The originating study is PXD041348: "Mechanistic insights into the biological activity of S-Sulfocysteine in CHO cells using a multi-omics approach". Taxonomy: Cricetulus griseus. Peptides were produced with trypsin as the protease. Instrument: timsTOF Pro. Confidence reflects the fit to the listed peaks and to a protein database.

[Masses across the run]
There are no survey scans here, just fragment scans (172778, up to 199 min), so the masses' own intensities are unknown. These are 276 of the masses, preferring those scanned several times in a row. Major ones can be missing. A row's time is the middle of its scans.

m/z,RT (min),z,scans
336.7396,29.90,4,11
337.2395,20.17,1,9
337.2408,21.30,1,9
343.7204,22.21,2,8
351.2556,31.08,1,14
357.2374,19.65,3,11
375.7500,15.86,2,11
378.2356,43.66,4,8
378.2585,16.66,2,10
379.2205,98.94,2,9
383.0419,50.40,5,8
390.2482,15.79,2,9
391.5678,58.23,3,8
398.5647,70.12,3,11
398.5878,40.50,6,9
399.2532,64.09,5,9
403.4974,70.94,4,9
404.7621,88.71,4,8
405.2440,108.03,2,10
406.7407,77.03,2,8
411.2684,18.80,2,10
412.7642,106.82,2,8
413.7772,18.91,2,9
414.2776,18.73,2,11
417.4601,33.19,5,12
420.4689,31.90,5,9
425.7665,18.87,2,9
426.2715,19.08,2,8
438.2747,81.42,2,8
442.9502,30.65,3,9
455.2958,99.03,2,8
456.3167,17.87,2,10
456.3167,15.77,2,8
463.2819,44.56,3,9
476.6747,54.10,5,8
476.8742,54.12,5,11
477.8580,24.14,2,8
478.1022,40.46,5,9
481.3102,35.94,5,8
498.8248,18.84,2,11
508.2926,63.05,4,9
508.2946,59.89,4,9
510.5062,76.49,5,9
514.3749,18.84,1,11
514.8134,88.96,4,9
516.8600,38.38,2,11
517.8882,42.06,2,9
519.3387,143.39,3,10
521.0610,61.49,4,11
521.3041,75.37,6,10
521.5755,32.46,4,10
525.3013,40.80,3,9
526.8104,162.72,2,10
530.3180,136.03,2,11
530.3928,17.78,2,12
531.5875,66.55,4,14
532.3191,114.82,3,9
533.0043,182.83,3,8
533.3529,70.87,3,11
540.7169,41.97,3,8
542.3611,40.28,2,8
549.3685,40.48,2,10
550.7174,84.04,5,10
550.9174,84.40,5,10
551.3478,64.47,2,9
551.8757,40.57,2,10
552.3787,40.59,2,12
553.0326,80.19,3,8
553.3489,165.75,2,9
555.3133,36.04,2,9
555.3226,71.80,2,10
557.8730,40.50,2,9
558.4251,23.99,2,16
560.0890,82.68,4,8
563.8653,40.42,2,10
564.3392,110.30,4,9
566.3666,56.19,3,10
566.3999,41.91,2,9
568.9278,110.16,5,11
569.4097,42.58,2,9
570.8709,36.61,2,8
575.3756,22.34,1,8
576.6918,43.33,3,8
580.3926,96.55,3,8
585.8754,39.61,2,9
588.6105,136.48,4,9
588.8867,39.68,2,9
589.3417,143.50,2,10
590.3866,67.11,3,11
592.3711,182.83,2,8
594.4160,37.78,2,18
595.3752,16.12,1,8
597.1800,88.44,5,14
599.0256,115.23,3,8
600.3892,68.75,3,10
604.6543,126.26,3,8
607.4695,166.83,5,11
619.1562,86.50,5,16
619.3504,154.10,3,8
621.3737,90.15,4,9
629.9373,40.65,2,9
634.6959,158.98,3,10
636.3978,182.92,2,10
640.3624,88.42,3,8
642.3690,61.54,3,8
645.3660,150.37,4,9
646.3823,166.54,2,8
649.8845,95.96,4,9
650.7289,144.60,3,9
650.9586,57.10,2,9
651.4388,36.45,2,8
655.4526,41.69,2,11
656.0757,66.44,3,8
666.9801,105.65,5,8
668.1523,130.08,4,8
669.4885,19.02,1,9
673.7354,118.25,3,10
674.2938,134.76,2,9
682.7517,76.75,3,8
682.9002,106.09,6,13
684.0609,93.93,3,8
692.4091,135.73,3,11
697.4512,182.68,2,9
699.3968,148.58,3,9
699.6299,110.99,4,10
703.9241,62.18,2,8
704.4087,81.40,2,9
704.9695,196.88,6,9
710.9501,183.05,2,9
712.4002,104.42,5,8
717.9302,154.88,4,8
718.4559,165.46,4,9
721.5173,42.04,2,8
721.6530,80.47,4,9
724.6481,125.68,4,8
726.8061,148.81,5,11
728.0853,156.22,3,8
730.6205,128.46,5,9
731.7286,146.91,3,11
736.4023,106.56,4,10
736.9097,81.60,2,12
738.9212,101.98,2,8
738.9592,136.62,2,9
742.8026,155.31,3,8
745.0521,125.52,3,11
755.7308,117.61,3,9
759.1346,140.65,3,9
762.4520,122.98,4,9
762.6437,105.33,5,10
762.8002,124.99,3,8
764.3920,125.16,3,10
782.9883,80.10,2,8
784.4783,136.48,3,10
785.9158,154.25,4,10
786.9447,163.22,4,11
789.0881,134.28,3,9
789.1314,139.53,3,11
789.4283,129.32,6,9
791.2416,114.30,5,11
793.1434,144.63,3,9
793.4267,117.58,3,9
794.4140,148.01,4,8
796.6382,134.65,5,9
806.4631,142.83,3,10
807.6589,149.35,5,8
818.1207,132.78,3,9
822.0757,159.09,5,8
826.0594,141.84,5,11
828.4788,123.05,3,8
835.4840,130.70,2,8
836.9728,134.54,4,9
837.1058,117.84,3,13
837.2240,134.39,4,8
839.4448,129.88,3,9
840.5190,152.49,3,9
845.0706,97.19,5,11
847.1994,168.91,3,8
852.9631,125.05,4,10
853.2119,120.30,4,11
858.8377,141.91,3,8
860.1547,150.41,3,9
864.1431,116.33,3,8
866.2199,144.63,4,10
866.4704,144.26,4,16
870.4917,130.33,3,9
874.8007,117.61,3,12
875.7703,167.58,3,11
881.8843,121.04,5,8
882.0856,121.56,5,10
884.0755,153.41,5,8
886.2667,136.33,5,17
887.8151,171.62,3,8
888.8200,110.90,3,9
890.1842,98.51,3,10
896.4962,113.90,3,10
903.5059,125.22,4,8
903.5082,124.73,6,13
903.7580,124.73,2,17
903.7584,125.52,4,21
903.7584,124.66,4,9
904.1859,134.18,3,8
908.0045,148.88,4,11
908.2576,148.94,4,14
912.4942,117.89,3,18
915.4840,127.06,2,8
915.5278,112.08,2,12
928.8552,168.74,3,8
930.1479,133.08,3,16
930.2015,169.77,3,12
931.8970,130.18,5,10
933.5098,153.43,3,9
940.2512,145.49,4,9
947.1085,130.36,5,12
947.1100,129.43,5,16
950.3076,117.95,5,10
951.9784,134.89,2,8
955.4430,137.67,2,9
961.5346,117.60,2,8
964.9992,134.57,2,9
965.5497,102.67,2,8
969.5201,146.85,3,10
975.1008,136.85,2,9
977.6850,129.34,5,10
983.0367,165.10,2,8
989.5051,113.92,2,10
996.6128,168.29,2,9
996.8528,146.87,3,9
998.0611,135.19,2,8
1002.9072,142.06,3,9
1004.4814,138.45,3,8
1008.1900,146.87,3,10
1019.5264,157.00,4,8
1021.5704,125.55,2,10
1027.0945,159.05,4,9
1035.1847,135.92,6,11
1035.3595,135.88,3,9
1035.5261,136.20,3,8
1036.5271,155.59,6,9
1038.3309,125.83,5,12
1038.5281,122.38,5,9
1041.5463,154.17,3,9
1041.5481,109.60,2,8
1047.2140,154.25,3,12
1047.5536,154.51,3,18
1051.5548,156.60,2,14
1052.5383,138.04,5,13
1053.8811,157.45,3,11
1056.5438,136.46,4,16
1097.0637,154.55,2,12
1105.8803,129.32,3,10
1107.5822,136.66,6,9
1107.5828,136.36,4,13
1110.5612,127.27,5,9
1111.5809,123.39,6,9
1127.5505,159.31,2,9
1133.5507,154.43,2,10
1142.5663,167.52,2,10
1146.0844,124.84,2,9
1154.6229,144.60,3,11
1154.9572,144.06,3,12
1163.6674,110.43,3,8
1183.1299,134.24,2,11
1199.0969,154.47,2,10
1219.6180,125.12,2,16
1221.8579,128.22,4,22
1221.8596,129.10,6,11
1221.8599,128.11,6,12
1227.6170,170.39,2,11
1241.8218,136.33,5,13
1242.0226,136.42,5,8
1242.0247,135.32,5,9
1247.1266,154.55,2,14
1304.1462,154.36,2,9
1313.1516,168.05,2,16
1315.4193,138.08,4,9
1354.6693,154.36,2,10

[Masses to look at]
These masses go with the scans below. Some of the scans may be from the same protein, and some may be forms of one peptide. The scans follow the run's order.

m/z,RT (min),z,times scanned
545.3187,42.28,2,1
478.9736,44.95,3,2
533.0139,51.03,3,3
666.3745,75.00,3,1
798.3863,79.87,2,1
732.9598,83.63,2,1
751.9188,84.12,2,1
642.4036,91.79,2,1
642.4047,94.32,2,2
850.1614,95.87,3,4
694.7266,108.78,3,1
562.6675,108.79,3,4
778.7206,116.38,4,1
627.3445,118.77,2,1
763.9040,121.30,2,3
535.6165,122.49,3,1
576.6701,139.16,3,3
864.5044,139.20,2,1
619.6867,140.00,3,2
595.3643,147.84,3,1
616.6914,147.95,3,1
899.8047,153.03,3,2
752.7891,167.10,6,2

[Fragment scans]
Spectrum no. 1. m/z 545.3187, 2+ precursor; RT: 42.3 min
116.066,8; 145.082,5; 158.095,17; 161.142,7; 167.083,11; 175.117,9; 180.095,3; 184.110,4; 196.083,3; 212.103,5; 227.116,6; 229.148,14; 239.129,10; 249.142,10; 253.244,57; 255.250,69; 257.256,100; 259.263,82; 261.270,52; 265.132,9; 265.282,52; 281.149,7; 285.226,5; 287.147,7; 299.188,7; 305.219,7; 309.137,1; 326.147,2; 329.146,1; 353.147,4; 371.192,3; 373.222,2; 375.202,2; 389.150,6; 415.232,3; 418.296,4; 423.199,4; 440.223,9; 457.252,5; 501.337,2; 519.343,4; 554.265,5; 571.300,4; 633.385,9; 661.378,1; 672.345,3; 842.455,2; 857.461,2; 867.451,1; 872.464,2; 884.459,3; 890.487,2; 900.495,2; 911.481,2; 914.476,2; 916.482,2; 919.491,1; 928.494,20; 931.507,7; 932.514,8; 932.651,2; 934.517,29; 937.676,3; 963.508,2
Best candidate: [TMTpro]-ITNPNAR
Confidence: 55%
Alternative assignments: [TMTpro]-LTNPNAR (confidence 30%)
Leucine and isoleucine cannot be told apart here.
Source protein: 60S ribosomal protein L32 (Rpl32, A0A3L7H9B1)
Identified fragments (top candidate): y1-NH3+ (158.095), y4-NH3+ (440.223), y1+ (175.117), b3+ (633.385), y4+ (457.252), y5-NH3+ (554.265), b1+ (418.296), b2+ (519.343), y5+ (571.300), y6+ (672.345), b2-H2O+ (501.337)

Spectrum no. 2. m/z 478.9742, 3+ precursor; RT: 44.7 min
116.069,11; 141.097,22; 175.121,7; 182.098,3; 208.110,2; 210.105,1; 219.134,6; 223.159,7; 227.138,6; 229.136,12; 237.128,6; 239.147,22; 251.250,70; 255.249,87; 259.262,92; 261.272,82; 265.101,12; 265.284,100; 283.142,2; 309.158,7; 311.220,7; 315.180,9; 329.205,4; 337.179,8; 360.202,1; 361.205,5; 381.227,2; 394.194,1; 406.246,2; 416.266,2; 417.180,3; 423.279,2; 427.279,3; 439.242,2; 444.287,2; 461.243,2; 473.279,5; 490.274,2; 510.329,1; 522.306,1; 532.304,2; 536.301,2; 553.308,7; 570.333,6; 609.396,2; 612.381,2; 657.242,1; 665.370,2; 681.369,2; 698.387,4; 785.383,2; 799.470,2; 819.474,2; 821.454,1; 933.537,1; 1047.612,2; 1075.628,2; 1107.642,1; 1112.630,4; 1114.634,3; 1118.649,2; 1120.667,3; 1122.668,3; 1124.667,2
Best candidate: [TMTpro]-K[TMTpro]QPGQLR
Confidence: 85%
Source protein: Protein LZIC (Lzic, A0A8C2LVC8)
Identified fragments: y1+ (175.121), y5-NH3+ (553.308), y5+ (570.333), y4+ (473.279), y6+ (698.387), y6-NH3+ (681.369), y3+ (416.266), b4++ (510.329)

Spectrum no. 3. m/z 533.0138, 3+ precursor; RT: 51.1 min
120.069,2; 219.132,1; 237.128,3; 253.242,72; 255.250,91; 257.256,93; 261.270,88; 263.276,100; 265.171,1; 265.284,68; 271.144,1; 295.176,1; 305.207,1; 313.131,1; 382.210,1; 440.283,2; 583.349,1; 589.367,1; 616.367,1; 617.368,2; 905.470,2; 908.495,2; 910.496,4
Best candidate: not identified

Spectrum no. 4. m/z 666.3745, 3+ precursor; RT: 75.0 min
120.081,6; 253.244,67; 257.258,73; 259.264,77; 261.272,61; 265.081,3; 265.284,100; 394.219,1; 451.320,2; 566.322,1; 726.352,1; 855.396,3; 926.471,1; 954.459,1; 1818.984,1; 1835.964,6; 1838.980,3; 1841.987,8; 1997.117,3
Best candidate: not identified

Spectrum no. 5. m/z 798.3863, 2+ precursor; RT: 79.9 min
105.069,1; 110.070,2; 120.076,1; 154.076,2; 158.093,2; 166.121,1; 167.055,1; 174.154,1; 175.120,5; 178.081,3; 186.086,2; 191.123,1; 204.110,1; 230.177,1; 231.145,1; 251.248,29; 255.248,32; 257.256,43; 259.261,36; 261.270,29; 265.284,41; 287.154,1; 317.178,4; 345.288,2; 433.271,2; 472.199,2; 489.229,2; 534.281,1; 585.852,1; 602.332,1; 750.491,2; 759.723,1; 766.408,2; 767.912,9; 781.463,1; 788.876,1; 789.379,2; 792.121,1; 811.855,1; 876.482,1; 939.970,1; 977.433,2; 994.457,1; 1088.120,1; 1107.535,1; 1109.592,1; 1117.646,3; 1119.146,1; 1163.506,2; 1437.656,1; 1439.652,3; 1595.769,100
Best candidate: [TMTpro]-QWSC[Carbamidomethyl]QLPC[Carbamidomethyl]GR
Confidence: 90%
Source protein: NF-X1-type zinc finger protein NFXL1 isoform X1 (Nfxl1, A0A9J7F3X6)
Identified fragments: p+ (1595.769), y1+ (175.120), p-H2O++ (789.379), y9+ (1163.506), y1-NH3+ (158.093), b1+ (433.271), y8+ (977.433), y4-NH3+ (472.199), y4+ (489.229), b2-NH3+ (602.332), b5+ (994.457)

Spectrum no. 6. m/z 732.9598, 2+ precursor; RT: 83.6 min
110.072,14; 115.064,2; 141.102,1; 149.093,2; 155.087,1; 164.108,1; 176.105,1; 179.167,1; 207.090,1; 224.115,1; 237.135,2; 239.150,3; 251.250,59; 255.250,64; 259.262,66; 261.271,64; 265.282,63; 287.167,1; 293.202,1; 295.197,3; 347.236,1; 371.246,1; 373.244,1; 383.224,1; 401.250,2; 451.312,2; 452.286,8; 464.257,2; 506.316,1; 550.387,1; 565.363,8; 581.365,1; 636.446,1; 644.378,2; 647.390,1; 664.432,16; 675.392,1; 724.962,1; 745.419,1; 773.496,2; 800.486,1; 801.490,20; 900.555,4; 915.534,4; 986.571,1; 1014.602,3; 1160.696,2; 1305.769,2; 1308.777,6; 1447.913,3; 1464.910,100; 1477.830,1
Best candidate: [TMTpro]-FLVHNVK[TMTpro]
Confidence: 90%
Source protein: 60S ribosomal protein L32 (Rpl32, A0A3L7H9B1)
Identified fragments: p+ (1464.910), b4+ (801.490), b3+ (664.432), immonium H (110.072), b2+ (565.363), b1+ (452.286), b5+ (915.534), y5+ (900.555), b6+ (1014.602), a4+ (773.496), b4++ (401.250), y2+ (550.387)

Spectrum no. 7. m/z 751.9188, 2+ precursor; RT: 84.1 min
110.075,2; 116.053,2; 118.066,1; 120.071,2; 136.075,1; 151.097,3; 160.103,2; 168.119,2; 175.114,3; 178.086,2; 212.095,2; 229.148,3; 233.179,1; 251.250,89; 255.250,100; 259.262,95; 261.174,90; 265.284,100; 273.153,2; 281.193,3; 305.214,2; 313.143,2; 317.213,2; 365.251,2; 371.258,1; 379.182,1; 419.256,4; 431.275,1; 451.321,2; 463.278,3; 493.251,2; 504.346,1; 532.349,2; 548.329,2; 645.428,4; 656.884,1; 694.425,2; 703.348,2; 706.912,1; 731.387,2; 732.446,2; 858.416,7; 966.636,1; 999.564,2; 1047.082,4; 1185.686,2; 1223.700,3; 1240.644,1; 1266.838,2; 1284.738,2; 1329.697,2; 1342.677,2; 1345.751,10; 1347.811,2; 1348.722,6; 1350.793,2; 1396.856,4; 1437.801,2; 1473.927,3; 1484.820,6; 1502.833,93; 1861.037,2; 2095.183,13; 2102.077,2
Best candidate: [TMTpro]-NLLSC[Carbamidomethyl]C[Carbamidomethyl]K[TMTpro]
Confidence: 90%
Source protein: NF-X1-type zinc finger protein NFXL1 isoform X1 (Nfxl1, A0A9J7F3X6)
Identified fragments: p+ (1502.833), y4+ (858.416), b1+ (419.256), b3+ (645.428), b2+ (532.349), b4+ (732.446), whole tag (305.214), y1+ (451.321), a2+ (504.346)

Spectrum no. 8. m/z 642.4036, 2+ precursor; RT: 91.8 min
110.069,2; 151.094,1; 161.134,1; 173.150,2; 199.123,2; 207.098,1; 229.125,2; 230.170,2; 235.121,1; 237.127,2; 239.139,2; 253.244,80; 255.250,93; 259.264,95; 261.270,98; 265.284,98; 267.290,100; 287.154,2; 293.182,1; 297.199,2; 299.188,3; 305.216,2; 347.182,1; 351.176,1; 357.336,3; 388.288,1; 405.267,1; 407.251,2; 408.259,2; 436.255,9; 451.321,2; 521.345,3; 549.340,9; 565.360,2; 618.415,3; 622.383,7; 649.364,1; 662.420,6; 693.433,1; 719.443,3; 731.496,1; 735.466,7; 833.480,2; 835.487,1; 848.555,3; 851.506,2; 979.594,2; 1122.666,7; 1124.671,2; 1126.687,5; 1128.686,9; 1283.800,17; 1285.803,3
Best candidate: unidentified

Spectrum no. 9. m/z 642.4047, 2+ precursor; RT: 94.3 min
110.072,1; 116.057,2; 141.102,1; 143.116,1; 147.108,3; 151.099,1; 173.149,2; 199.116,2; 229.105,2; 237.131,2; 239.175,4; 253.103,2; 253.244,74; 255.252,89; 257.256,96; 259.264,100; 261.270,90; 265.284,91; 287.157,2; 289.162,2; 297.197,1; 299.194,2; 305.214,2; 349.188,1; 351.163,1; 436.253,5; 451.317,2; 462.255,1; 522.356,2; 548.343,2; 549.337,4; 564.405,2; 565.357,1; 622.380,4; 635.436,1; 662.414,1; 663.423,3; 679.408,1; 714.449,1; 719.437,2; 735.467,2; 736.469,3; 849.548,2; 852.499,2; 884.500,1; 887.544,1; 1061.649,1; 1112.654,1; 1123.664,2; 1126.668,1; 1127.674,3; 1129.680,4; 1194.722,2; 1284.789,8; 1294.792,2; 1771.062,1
Best candidate: not identified

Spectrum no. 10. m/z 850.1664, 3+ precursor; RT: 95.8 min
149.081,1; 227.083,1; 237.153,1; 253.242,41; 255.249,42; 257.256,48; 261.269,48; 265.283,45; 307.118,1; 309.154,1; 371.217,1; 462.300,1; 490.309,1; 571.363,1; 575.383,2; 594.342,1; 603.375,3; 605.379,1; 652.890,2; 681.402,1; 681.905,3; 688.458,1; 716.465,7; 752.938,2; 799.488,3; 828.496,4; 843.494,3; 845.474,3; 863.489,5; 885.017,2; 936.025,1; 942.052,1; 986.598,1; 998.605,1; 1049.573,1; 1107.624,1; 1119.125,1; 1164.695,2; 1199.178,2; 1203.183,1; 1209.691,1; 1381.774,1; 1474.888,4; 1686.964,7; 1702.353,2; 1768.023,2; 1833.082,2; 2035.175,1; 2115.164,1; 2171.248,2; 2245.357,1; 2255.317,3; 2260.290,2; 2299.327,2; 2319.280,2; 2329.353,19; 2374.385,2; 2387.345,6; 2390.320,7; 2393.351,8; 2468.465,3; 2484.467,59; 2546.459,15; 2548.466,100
Best candidate: [TMTpro]-GQILM[Oxidation]PNIGYGSNK[TMTpro]K[TMTpro]
Confidence: 90%
Source protein: 60S ribosomal protein L32 (Rpl32, A0A3L7H9B1)
Identified fragments: p+ (2548.466), b4+ (716.465), b5+ (863.489), y8+ (1474.888), y10++ (843.494), b3+ (603.375), b5-H2O+ (845.474), a3+ (575.383), y6++ (652.890), a2+ (462.300), b14++ (1049.573), y7++ (681.402), y5++ (571.363)

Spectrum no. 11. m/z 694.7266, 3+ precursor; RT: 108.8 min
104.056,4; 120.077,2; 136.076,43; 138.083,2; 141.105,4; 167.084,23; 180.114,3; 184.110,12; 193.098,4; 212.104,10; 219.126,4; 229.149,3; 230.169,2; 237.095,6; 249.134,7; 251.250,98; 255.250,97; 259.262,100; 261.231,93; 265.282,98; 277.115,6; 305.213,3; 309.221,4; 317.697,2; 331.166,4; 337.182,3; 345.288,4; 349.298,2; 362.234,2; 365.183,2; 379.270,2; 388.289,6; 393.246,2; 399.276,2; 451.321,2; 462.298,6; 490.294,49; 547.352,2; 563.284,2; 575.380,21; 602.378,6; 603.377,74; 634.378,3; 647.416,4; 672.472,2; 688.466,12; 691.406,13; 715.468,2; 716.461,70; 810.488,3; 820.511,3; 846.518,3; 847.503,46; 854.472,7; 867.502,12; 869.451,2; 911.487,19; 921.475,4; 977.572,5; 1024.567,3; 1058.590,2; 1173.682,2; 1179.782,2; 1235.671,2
Best candidate: [TMTpro]-GQILMPNIGYGS[Dehydrated]NK[TMTpro]
Confidence: 80%
Source protein: 60S ribosomal protein L32 (Rpl32, A0A3L7H9B1), if the peptide is right
Identified fragments: b3+ (603.377), b4+ (716.461), b2+ (490.294), b5+ (847.503), immonium Y (136.076), a3+ (575.380), y6+ (911.487), y4+ (691.406), a4+ (688.466), y5+ (854.472), a2+ (462.298), whole tag (305.213), y3+ (634.378), y7+ (1024.567), b7+ (1058.590), y3++ (317.697), b1+ (362.234), y9+ (1235.671), y2-H2O+ (547.352), y1+ (451.321)

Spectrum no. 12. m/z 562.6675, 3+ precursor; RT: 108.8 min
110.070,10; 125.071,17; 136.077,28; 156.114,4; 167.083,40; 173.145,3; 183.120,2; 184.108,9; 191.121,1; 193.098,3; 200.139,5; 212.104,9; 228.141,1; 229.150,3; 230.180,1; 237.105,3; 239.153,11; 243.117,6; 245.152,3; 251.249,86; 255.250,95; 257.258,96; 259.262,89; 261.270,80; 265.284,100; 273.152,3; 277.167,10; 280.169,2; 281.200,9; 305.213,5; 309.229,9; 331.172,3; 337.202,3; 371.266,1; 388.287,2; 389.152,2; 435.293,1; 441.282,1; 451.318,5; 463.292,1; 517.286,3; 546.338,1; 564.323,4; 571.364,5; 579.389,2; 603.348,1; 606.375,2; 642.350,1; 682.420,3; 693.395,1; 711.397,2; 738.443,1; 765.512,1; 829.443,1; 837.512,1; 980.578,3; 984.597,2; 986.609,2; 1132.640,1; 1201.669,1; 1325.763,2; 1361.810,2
Best candidate: PNIGYGSNK[TMTpro]K[TMTpro]
Confidence: 40%
Source protein: 60S ribosomal protein L32 (Rpl32, A0A3L7H9B1), if the peptide is right
Identified fragments: immonium Y (136.077), a2+ (184.108), b2+ (212.104), y1+ (451.318), y5++ (571.364), whole tag (305.213), y7+ (1361.810)

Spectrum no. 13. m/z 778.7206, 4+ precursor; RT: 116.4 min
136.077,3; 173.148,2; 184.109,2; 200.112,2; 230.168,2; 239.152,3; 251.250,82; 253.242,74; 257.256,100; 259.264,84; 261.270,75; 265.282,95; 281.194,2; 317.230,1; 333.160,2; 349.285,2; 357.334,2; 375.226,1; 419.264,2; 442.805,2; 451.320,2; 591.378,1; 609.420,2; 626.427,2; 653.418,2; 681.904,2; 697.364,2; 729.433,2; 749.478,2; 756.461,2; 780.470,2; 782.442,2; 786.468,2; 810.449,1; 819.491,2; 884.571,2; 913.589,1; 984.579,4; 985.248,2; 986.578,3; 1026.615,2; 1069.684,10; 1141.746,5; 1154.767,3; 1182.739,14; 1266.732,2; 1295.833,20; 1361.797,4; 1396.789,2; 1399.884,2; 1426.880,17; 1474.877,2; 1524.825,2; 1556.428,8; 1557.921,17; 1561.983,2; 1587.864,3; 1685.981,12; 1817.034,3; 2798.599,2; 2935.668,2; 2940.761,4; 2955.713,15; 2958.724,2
Best candidate: [TMTpro]-FK[TMTpro]GQILMPNIGYGSNK[TMTpro]K[TMTpro]
Confidence: 90%
Source protein: 60S ribosomal protein L32 (Rpl32, A0A3L7H9B1)
Identified fragments: b6+ (1295.833), b7+ (1426.880), b5+ (1182.739), y10+ (1685.981), b4+ (1069.684), p++ (1556.428), y7+ (1361.797), immonium Y (136.077), y11+ (1817.034), b9++ (819.491), b2+ (884.571), y8+ (1474.877), y1+ (451.320), y9-NH3++ (786.468), y8-NH3++ (729.433)

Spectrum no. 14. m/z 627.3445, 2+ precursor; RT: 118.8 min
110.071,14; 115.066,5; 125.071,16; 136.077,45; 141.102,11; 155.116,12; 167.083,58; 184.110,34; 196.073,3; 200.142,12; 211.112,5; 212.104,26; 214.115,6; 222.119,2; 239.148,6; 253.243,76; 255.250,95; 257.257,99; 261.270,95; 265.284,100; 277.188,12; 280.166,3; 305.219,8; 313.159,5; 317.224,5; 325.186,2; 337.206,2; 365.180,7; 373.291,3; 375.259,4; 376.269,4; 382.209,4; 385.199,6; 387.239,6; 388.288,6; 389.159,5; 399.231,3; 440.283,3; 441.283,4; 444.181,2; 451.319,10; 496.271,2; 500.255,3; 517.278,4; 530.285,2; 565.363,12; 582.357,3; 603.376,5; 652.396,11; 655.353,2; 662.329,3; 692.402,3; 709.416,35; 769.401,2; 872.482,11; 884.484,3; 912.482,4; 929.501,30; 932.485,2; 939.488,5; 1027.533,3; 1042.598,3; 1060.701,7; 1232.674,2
Best candidate: PNIGYGSNK[TMTpro]
Confidence: 99%
Source protein: 60S ribosomal protein L32 (Rpl32, A0A3L7H9B1)
Identified fragments: immonium Y (136.077), y4+ (709.416), a2+ (184.110), y6+ (929.501), b2+ (212.104), y2+ (565.363), y3+ (652.396), y5+ (872.482), y1+ (451.319), b4-NH3+ (365.180), b4+ (382.209), y6-NH3+ (912.482), b3+ (325.186)

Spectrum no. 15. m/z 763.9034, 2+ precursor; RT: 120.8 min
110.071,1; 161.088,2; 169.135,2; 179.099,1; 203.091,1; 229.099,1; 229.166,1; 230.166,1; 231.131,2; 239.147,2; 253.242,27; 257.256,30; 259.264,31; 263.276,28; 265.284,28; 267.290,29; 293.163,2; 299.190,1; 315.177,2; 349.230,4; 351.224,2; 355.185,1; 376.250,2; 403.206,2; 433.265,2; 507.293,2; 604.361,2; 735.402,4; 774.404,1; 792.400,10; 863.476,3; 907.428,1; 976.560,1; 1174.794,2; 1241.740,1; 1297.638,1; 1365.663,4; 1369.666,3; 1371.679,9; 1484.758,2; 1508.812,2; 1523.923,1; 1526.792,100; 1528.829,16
Best candidate: [TMTpro]-AMLDQLMGTSR
Confidence: 90%
Source protein: RNA-binding protein Luc7-like (A0A8C2QLP1)
Identified fragments: p+ (1526.792), y7+ (792.400), b4+ (735.402), b2+ (507.293), b1+ (376.250), b6+ (976.560), y8+ (907.428), y7-H2O+ (774.404)

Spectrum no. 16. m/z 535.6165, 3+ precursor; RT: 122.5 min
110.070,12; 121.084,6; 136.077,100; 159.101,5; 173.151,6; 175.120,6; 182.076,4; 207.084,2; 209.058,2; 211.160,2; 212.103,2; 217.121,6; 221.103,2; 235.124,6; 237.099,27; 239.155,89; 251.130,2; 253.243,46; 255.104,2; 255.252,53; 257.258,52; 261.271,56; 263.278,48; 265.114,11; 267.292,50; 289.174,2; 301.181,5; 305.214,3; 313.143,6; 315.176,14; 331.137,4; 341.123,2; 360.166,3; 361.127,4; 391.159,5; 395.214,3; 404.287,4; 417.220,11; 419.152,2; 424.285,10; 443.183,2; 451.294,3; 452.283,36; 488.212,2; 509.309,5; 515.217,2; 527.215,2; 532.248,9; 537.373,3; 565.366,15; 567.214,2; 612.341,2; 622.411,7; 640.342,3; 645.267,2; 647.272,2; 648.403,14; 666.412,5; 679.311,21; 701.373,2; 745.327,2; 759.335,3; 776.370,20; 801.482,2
Best candidate: [TMTpro]-FITYPFDQNR
Confidence: 99%
Source protein: RNA polymerase II-associated factor 1 homolog (I79_010774, G3HJD2)
Identified fragments: immonium Y (136.077), b1+ (452.283), y5+ (679.311), y6+ (776.370), b2+ (565.366), b3-H2O+ (648.403), y3+ (417.220), a1+ (424.285), y4+ (532.248), y1+ (175.120), b3+ (666.412), FDQ internal (391.159), whole tag (305.214), y6-NH3+ (759.335), a2+ (537.373), PFDQ internal (488.212), y4-NH3+ (515.217)

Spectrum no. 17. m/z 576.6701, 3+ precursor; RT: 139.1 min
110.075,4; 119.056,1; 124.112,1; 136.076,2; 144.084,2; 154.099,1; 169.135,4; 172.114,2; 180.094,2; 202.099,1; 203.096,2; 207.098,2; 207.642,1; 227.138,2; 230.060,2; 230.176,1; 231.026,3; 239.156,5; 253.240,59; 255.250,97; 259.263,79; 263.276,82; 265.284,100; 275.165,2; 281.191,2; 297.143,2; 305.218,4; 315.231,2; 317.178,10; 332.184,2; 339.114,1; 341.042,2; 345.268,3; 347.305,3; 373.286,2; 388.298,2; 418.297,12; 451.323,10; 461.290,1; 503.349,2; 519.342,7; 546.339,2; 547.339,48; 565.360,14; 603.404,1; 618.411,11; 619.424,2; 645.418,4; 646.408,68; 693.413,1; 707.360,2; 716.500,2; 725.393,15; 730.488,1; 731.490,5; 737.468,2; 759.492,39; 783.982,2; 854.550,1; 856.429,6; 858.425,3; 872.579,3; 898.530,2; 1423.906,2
Best candidate: [TMTpro]-LEVLLMC[Carbamidomethyl]NK[TMTpro]
Confidence: 99%
Source protein: 60S ribosomal protein L32 (Rpl32, A0A3L7H9B1)
Identified fragments: b3+ (646.408), b2+ (547.339), b4+ (759.492), y3+ (725.393), y2+ (565.360), b1+ (418.297), a3+ (618.411), y1+ (451.323), a2+ (519.342), y4+ (856.429), b5+ (872.579)

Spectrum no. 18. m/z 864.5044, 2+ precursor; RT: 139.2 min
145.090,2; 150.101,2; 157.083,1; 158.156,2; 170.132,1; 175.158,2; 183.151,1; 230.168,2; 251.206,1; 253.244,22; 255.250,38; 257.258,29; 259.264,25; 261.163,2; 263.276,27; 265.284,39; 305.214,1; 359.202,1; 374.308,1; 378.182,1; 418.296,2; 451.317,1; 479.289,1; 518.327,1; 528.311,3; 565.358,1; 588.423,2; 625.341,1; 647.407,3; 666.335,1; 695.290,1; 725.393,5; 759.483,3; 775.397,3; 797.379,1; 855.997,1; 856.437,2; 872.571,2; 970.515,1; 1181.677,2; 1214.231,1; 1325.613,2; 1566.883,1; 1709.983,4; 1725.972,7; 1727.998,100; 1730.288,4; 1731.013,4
Same neutral mass as scan 17, at another charge and at about the same time. Recurring here: that scan's b1+, b4+, b5+, y1+, y2+, y3+ and y4+.
Best candidate: [TMTpro]-LEVLLMC[Carbamidomethyl]NK[TMTpro]
Confidence: 90%
Source protein: 60S ribosomal protein L32 (Rpl32, A0A3L7H9B1)
Identified fragments: p+ (1727.998), y3+ (725.393), b4+ (759.483), b5+ (872.571), b1+ (418.296), y7+ (1181.677), y4+ (856.437), y2+ (565.358), p-NH3++ (855.997), whole tag (305.214), y1+ (451.317)

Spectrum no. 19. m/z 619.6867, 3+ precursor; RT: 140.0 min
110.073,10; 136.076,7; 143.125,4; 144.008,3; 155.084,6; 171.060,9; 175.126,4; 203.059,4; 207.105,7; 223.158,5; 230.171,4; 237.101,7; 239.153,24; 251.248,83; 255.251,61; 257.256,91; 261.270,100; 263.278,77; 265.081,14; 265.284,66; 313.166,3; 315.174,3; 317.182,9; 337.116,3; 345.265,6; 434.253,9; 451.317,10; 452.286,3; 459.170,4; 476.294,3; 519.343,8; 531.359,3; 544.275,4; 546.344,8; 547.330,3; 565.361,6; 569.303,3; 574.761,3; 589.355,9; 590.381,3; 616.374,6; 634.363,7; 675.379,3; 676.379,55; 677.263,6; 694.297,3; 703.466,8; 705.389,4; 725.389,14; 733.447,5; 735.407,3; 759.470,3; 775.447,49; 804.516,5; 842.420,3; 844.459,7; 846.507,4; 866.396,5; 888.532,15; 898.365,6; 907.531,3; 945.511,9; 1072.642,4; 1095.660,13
Relative to scan 18, this peptide measures about 129.04 Da heavier. The peaks in common include scan 18's y1+, y2+ and y3+. Shifted by that mass: scan 18's b4+ to 888.532 (b5+ here).
Best candidate: [TMTpro]-ELEVLLMC[Carbamidomethyl]NK[TMTpro]
Confidence: 99%
Source protein: 60S ribosomal protein L32 (Rpl32, A0A3L7H9B1)
Identified fragments: b3+ (676.379), b4+ (775.447), b5+ (888.532), y3+ (725.389), y1+ (451.317), b1+ (434.253), a2+ (519.343), y2+ (565.361)

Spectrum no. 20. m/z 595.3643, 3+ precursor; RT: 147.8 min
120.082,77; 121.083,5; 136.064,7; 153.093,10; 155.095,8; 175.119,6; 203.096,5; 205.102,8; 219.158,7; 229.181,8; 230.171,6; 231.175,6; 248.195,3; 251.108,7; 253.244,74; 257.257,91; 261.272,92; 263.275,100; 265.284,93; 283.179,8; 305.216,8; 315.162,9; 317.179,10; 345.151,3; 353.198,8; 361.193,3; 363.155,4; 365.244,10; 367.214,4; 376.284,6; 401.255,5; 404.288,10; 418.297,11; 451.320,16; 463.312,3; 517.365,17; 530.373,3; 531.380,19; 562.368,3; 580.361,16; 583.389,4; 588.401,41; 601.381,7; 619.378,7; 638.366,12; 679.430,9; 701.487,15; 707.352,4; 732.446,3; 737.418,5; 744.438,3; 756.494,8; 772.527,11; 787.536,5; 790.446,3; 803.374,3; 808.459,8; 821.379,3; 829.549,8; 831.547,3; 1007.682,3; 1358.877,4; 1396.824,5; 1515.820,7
Best candidate: [TMTpro]-VLALAGFEVEK[TMTpro]
Confidence: 99%
Source protein: Protein LZIC (Lzic, A0A8C2LVC8)
Identified fragments: immonium F (120.082), b3+ (588.401), b2+ (517.365), y2+ (580.361), y1+ (451.320), b4+ (701.487), b5+ (772.527), b1+ (404.288), y3+ (679.430), y4+ (808.459), b6+ (829.549), whole tag (305.216), a1+ (376.284)

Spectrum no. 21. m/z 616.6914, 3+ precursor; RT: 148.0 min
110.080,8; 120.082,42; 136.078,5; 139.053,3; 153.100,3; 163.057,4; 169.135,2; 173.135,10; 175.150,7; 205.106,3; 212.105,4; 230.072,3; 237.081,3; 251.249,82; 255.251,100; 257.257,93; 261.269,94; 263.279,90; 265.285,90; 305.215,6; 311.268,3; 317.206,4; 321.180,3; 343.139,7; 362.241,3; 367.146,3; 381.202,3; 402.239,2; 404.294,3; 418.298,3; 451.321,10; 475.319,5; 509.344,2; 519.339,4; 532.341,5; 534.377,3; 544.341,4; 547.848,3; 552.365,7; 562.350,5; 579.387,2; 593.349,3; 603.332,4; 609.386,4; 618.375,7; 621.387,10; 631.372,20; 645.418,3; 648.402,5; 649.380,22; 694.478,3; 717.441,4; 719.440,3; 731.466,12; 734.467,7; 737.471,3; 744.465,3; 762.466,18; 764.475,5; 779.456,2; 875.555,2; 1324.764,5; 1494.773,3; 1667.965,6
Best candidate: [TMTpro]-GLSSLLC[Carbamidomethyl]NFTK[TMTpro]
Confidence: 99%
Source protein: DNA-dependent protein kinase catalytic subunit (Prkdc, A0A9J7FV80)
Identified fragments: immonium F (120.082), b4+ (649.380), b4-H2O+ (631.372), b5+ (762.466), a4+ (621.387), y1+ (451.321), y2+ (552.365), a5+ (734.467), whole tag (305.215), b2+ (475.319), b3+ (562.350), b3-H2O+ (544.341), b5-H2O+ (744.465), b1+ (362.241), b6+ (875.555)

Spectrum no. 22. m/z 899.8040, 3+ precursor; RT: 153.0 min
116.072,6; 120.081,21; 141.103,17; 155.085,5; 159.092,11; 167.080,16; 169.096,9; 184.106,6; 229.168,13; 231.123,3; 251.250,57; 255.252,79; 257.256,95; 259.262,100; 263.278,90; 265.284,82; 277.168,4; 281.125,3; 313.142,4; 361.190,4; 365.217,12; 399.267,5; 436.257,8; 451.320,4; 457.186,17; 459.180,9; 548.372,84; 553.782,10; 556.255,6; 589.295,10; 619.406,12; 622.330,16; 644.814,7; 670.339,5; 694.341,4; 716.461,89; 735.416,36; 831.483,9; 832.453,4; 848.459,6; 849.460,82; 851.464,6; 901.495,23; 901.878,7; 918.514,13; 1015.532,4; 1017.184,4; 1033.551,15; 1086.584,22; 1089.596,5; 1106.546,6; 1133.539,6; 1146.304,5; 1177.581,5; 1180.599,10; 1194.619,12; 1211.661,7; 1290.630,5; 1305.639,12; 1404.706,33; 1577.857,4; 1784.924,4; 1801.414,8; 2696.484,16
Best candidate: [TMTpro]-MWINPC[Carbamidomethyl]AQVIFDSDPAPK[TMTpro]
Confidence: 99%
Source protein: RNA polymerase II-associated factor 1 homolog (I79_010774, G3HJD2)
Identified fragments: y4+ (716.461), y2+ (548.372), b4+ (849.460), b3+ (735.416), b9+ (1404.706), y6-NH3+ (901.495), immonium F (120.081), PC[Carbamidomethyl]AQ internal (457.186), b2+ (622.330), y7+ (1033.551), y6+ (918.514), y3+ (619.406), b8+ (1305.639), immonium W (159.092), y8+ (1180.599), y5+ (831.483), b1+ (436.257), PC[Carbamidomethyl]AQV internal (556.255), b6+ (1106.546), b7+ (1177.581), y1+ (451.320), y7-H2O+ (1015.532)

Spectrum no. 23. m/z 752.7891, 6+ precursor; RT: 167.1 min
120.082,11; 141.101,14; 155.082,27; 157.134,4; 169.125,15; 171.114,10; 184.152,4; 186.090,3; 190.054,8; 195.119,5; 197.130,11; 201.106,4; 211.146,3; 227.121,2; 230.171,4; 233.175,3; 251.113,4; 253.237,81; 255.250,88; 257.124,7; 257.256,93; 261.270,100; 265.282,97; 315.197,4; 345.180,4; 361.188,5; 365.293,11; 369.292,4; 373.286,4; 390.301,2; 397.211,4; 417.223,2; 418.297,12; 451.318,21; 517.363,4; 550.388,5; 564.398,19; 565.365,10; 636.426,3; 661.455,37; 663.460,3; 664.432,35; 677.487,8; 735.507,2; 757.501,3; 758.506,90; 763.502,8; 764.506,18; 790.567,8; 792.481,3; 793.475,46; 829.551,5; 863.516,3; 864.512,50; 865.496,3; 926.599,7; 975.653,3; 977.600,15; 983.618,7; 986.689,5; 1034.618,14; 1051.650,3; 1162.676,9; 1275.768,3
Best candidate: [TMTpro]-LALLALLDRTRGIMENIFGVGLSSLVAFLGYLLLLK[TMTpro]
Confidence: 25%
Alternative assignments: [TMTpro]-FIVC[Carbamidomethyl]LNK[TMTpro]VVK[TMTpro]GFPPLADSFLNAVFFLLPK[TMTpro] at M+1 (confidence 15%)
The evidence is split between these peptides.
Source protein: Pecanex-like protein (I79_021814, G3IDN1), if the peptide is right
Identified fragments (top candidate): y1+ (451.318), y2+ (564.398), y15++ (977.600), b1+ (418.297), immonium F (120.082), y3+ (677.487), y4+ (790.567), a1+ (390.301)

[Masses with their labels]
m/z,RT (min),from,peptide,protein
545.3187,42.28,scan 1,[TMTpro]-ITNPNAR (I or L uncertain),Rpl32
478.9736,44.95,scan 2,[TMTpro]-K[TMTpro]QPGQLR,Lzic
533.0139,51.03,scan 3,no label,-
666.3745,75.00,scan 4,no label,-
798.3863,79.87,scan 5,[TMTpro]-QWSC[Carbamidomethyl]QLPC[Carbamidomethyl]GR,Nfxl1
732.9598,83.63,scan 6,[TMTpro]-FLVHNVK[TMTpro],Rpl32
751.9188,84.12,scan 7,[TMTpro]-NLLSC[Carbamidomethyl]C[Carbamidomethyl]K[TMTpro],Nfxl1
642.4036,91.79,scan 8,no label,-
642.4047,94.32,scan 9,no label,-
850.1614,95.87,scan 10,[TMTpro]-GQILM[Oxidation]PNIGYGSNK[TMTpro]K[TMTpro],Rpl32
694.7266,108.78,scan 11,[TMTpro]-GQILMPNIGYGS[Dehydrated]NK[TMTpro] (uncertain),"Rpl32, if the peptide is right"
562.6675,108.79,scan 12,PNIGYGSNK[TMTpro]K[TMTpro] (only a guess),"Rpl32, if the peptide is right"
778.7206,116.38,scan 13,[TMTpro]-FK[TMTpro]GQILMPNIGYGSNK[TMTpro]K[TMTpro],Rpl32
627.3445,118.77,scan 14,PNIGYGSNK[TMTpro],Rpl32
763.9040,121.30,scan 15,[TMTpro]-AMLDQLMGTSR,RNA-binding protein Luc7-like (A0A8C2QLP1)
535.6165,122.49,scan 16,[TMTpro]-FITYPFDQNR,RNA polymerase II-associated factor 1 homolog (G3HJD2)
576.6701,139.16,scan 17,[TMTpro]-LEVLLMC[Carbamidomethyl]NK[TMTpro],Rpl32
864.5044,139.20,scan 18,[TMTpro]-LEVLLMC[Carbamidomethyl]NK[TMTpro],Rpl32
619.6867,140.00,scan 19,[TMTpro]-ELEVLLMC[Carbamidomethyl]NK[TMTpro],Rpl32
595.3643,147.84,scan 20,[TMTpro]-VLALAGFEVEK[TMTpro],Lzic
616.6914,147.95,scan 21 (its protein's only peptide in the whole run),[TMTpro]-GLSSLLC[Carbamidomethyl]NFTK[TMTpro],Prkdc (rests on one peptide)
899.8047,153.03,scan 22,[TMTpro]-MWINPC[Carbamidomethyl]AQVIFDSDPAPK[TMTpro],RNA polymerase II-associated factor 1 homolog (G3HJD2)
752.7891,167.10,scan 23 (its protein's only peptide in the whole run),[TMTpro]-LALLALLDRTRGIMENIFGVGLSSLVAFLGYLLLLK[TMTpro] (only a guess),"Pecanex-like protein (G3IDN1), if the peptide is right (rests on one peptide)"

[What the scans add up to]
- Scans 1, 6, 10, 13, 14, 17, 18 and 19: 7 peptides of 60S ribosomal protein L32 (Rpl32, A0A3L7H9B1). These scans cover residues 49-65, 77-93 and 122-128 of its 135 residues. Scans 11 and 12 may belong here too.
- Scans 2 and 20: 2 peptides of Protein LZIC (Lzic, A0A8C2LVC8). These scans cover residues 101-107 and 177-187 of its 190 residues.
- Scans 5 and 7: 2 peptides of NF-X1-type zinc finger protein NFXL1 isoform X1 (Nfxl1, A0A9J7F3X6). These scans cover residues 308-317 and 763-769 of its 914 residues.
- Scans 16 and 22: 2 peptides of RNA polymerase II-associated factor 1 homolog (I79_010774, G3HJD2). These scans cover residues 52-61 and 217-234 of its 537 residues.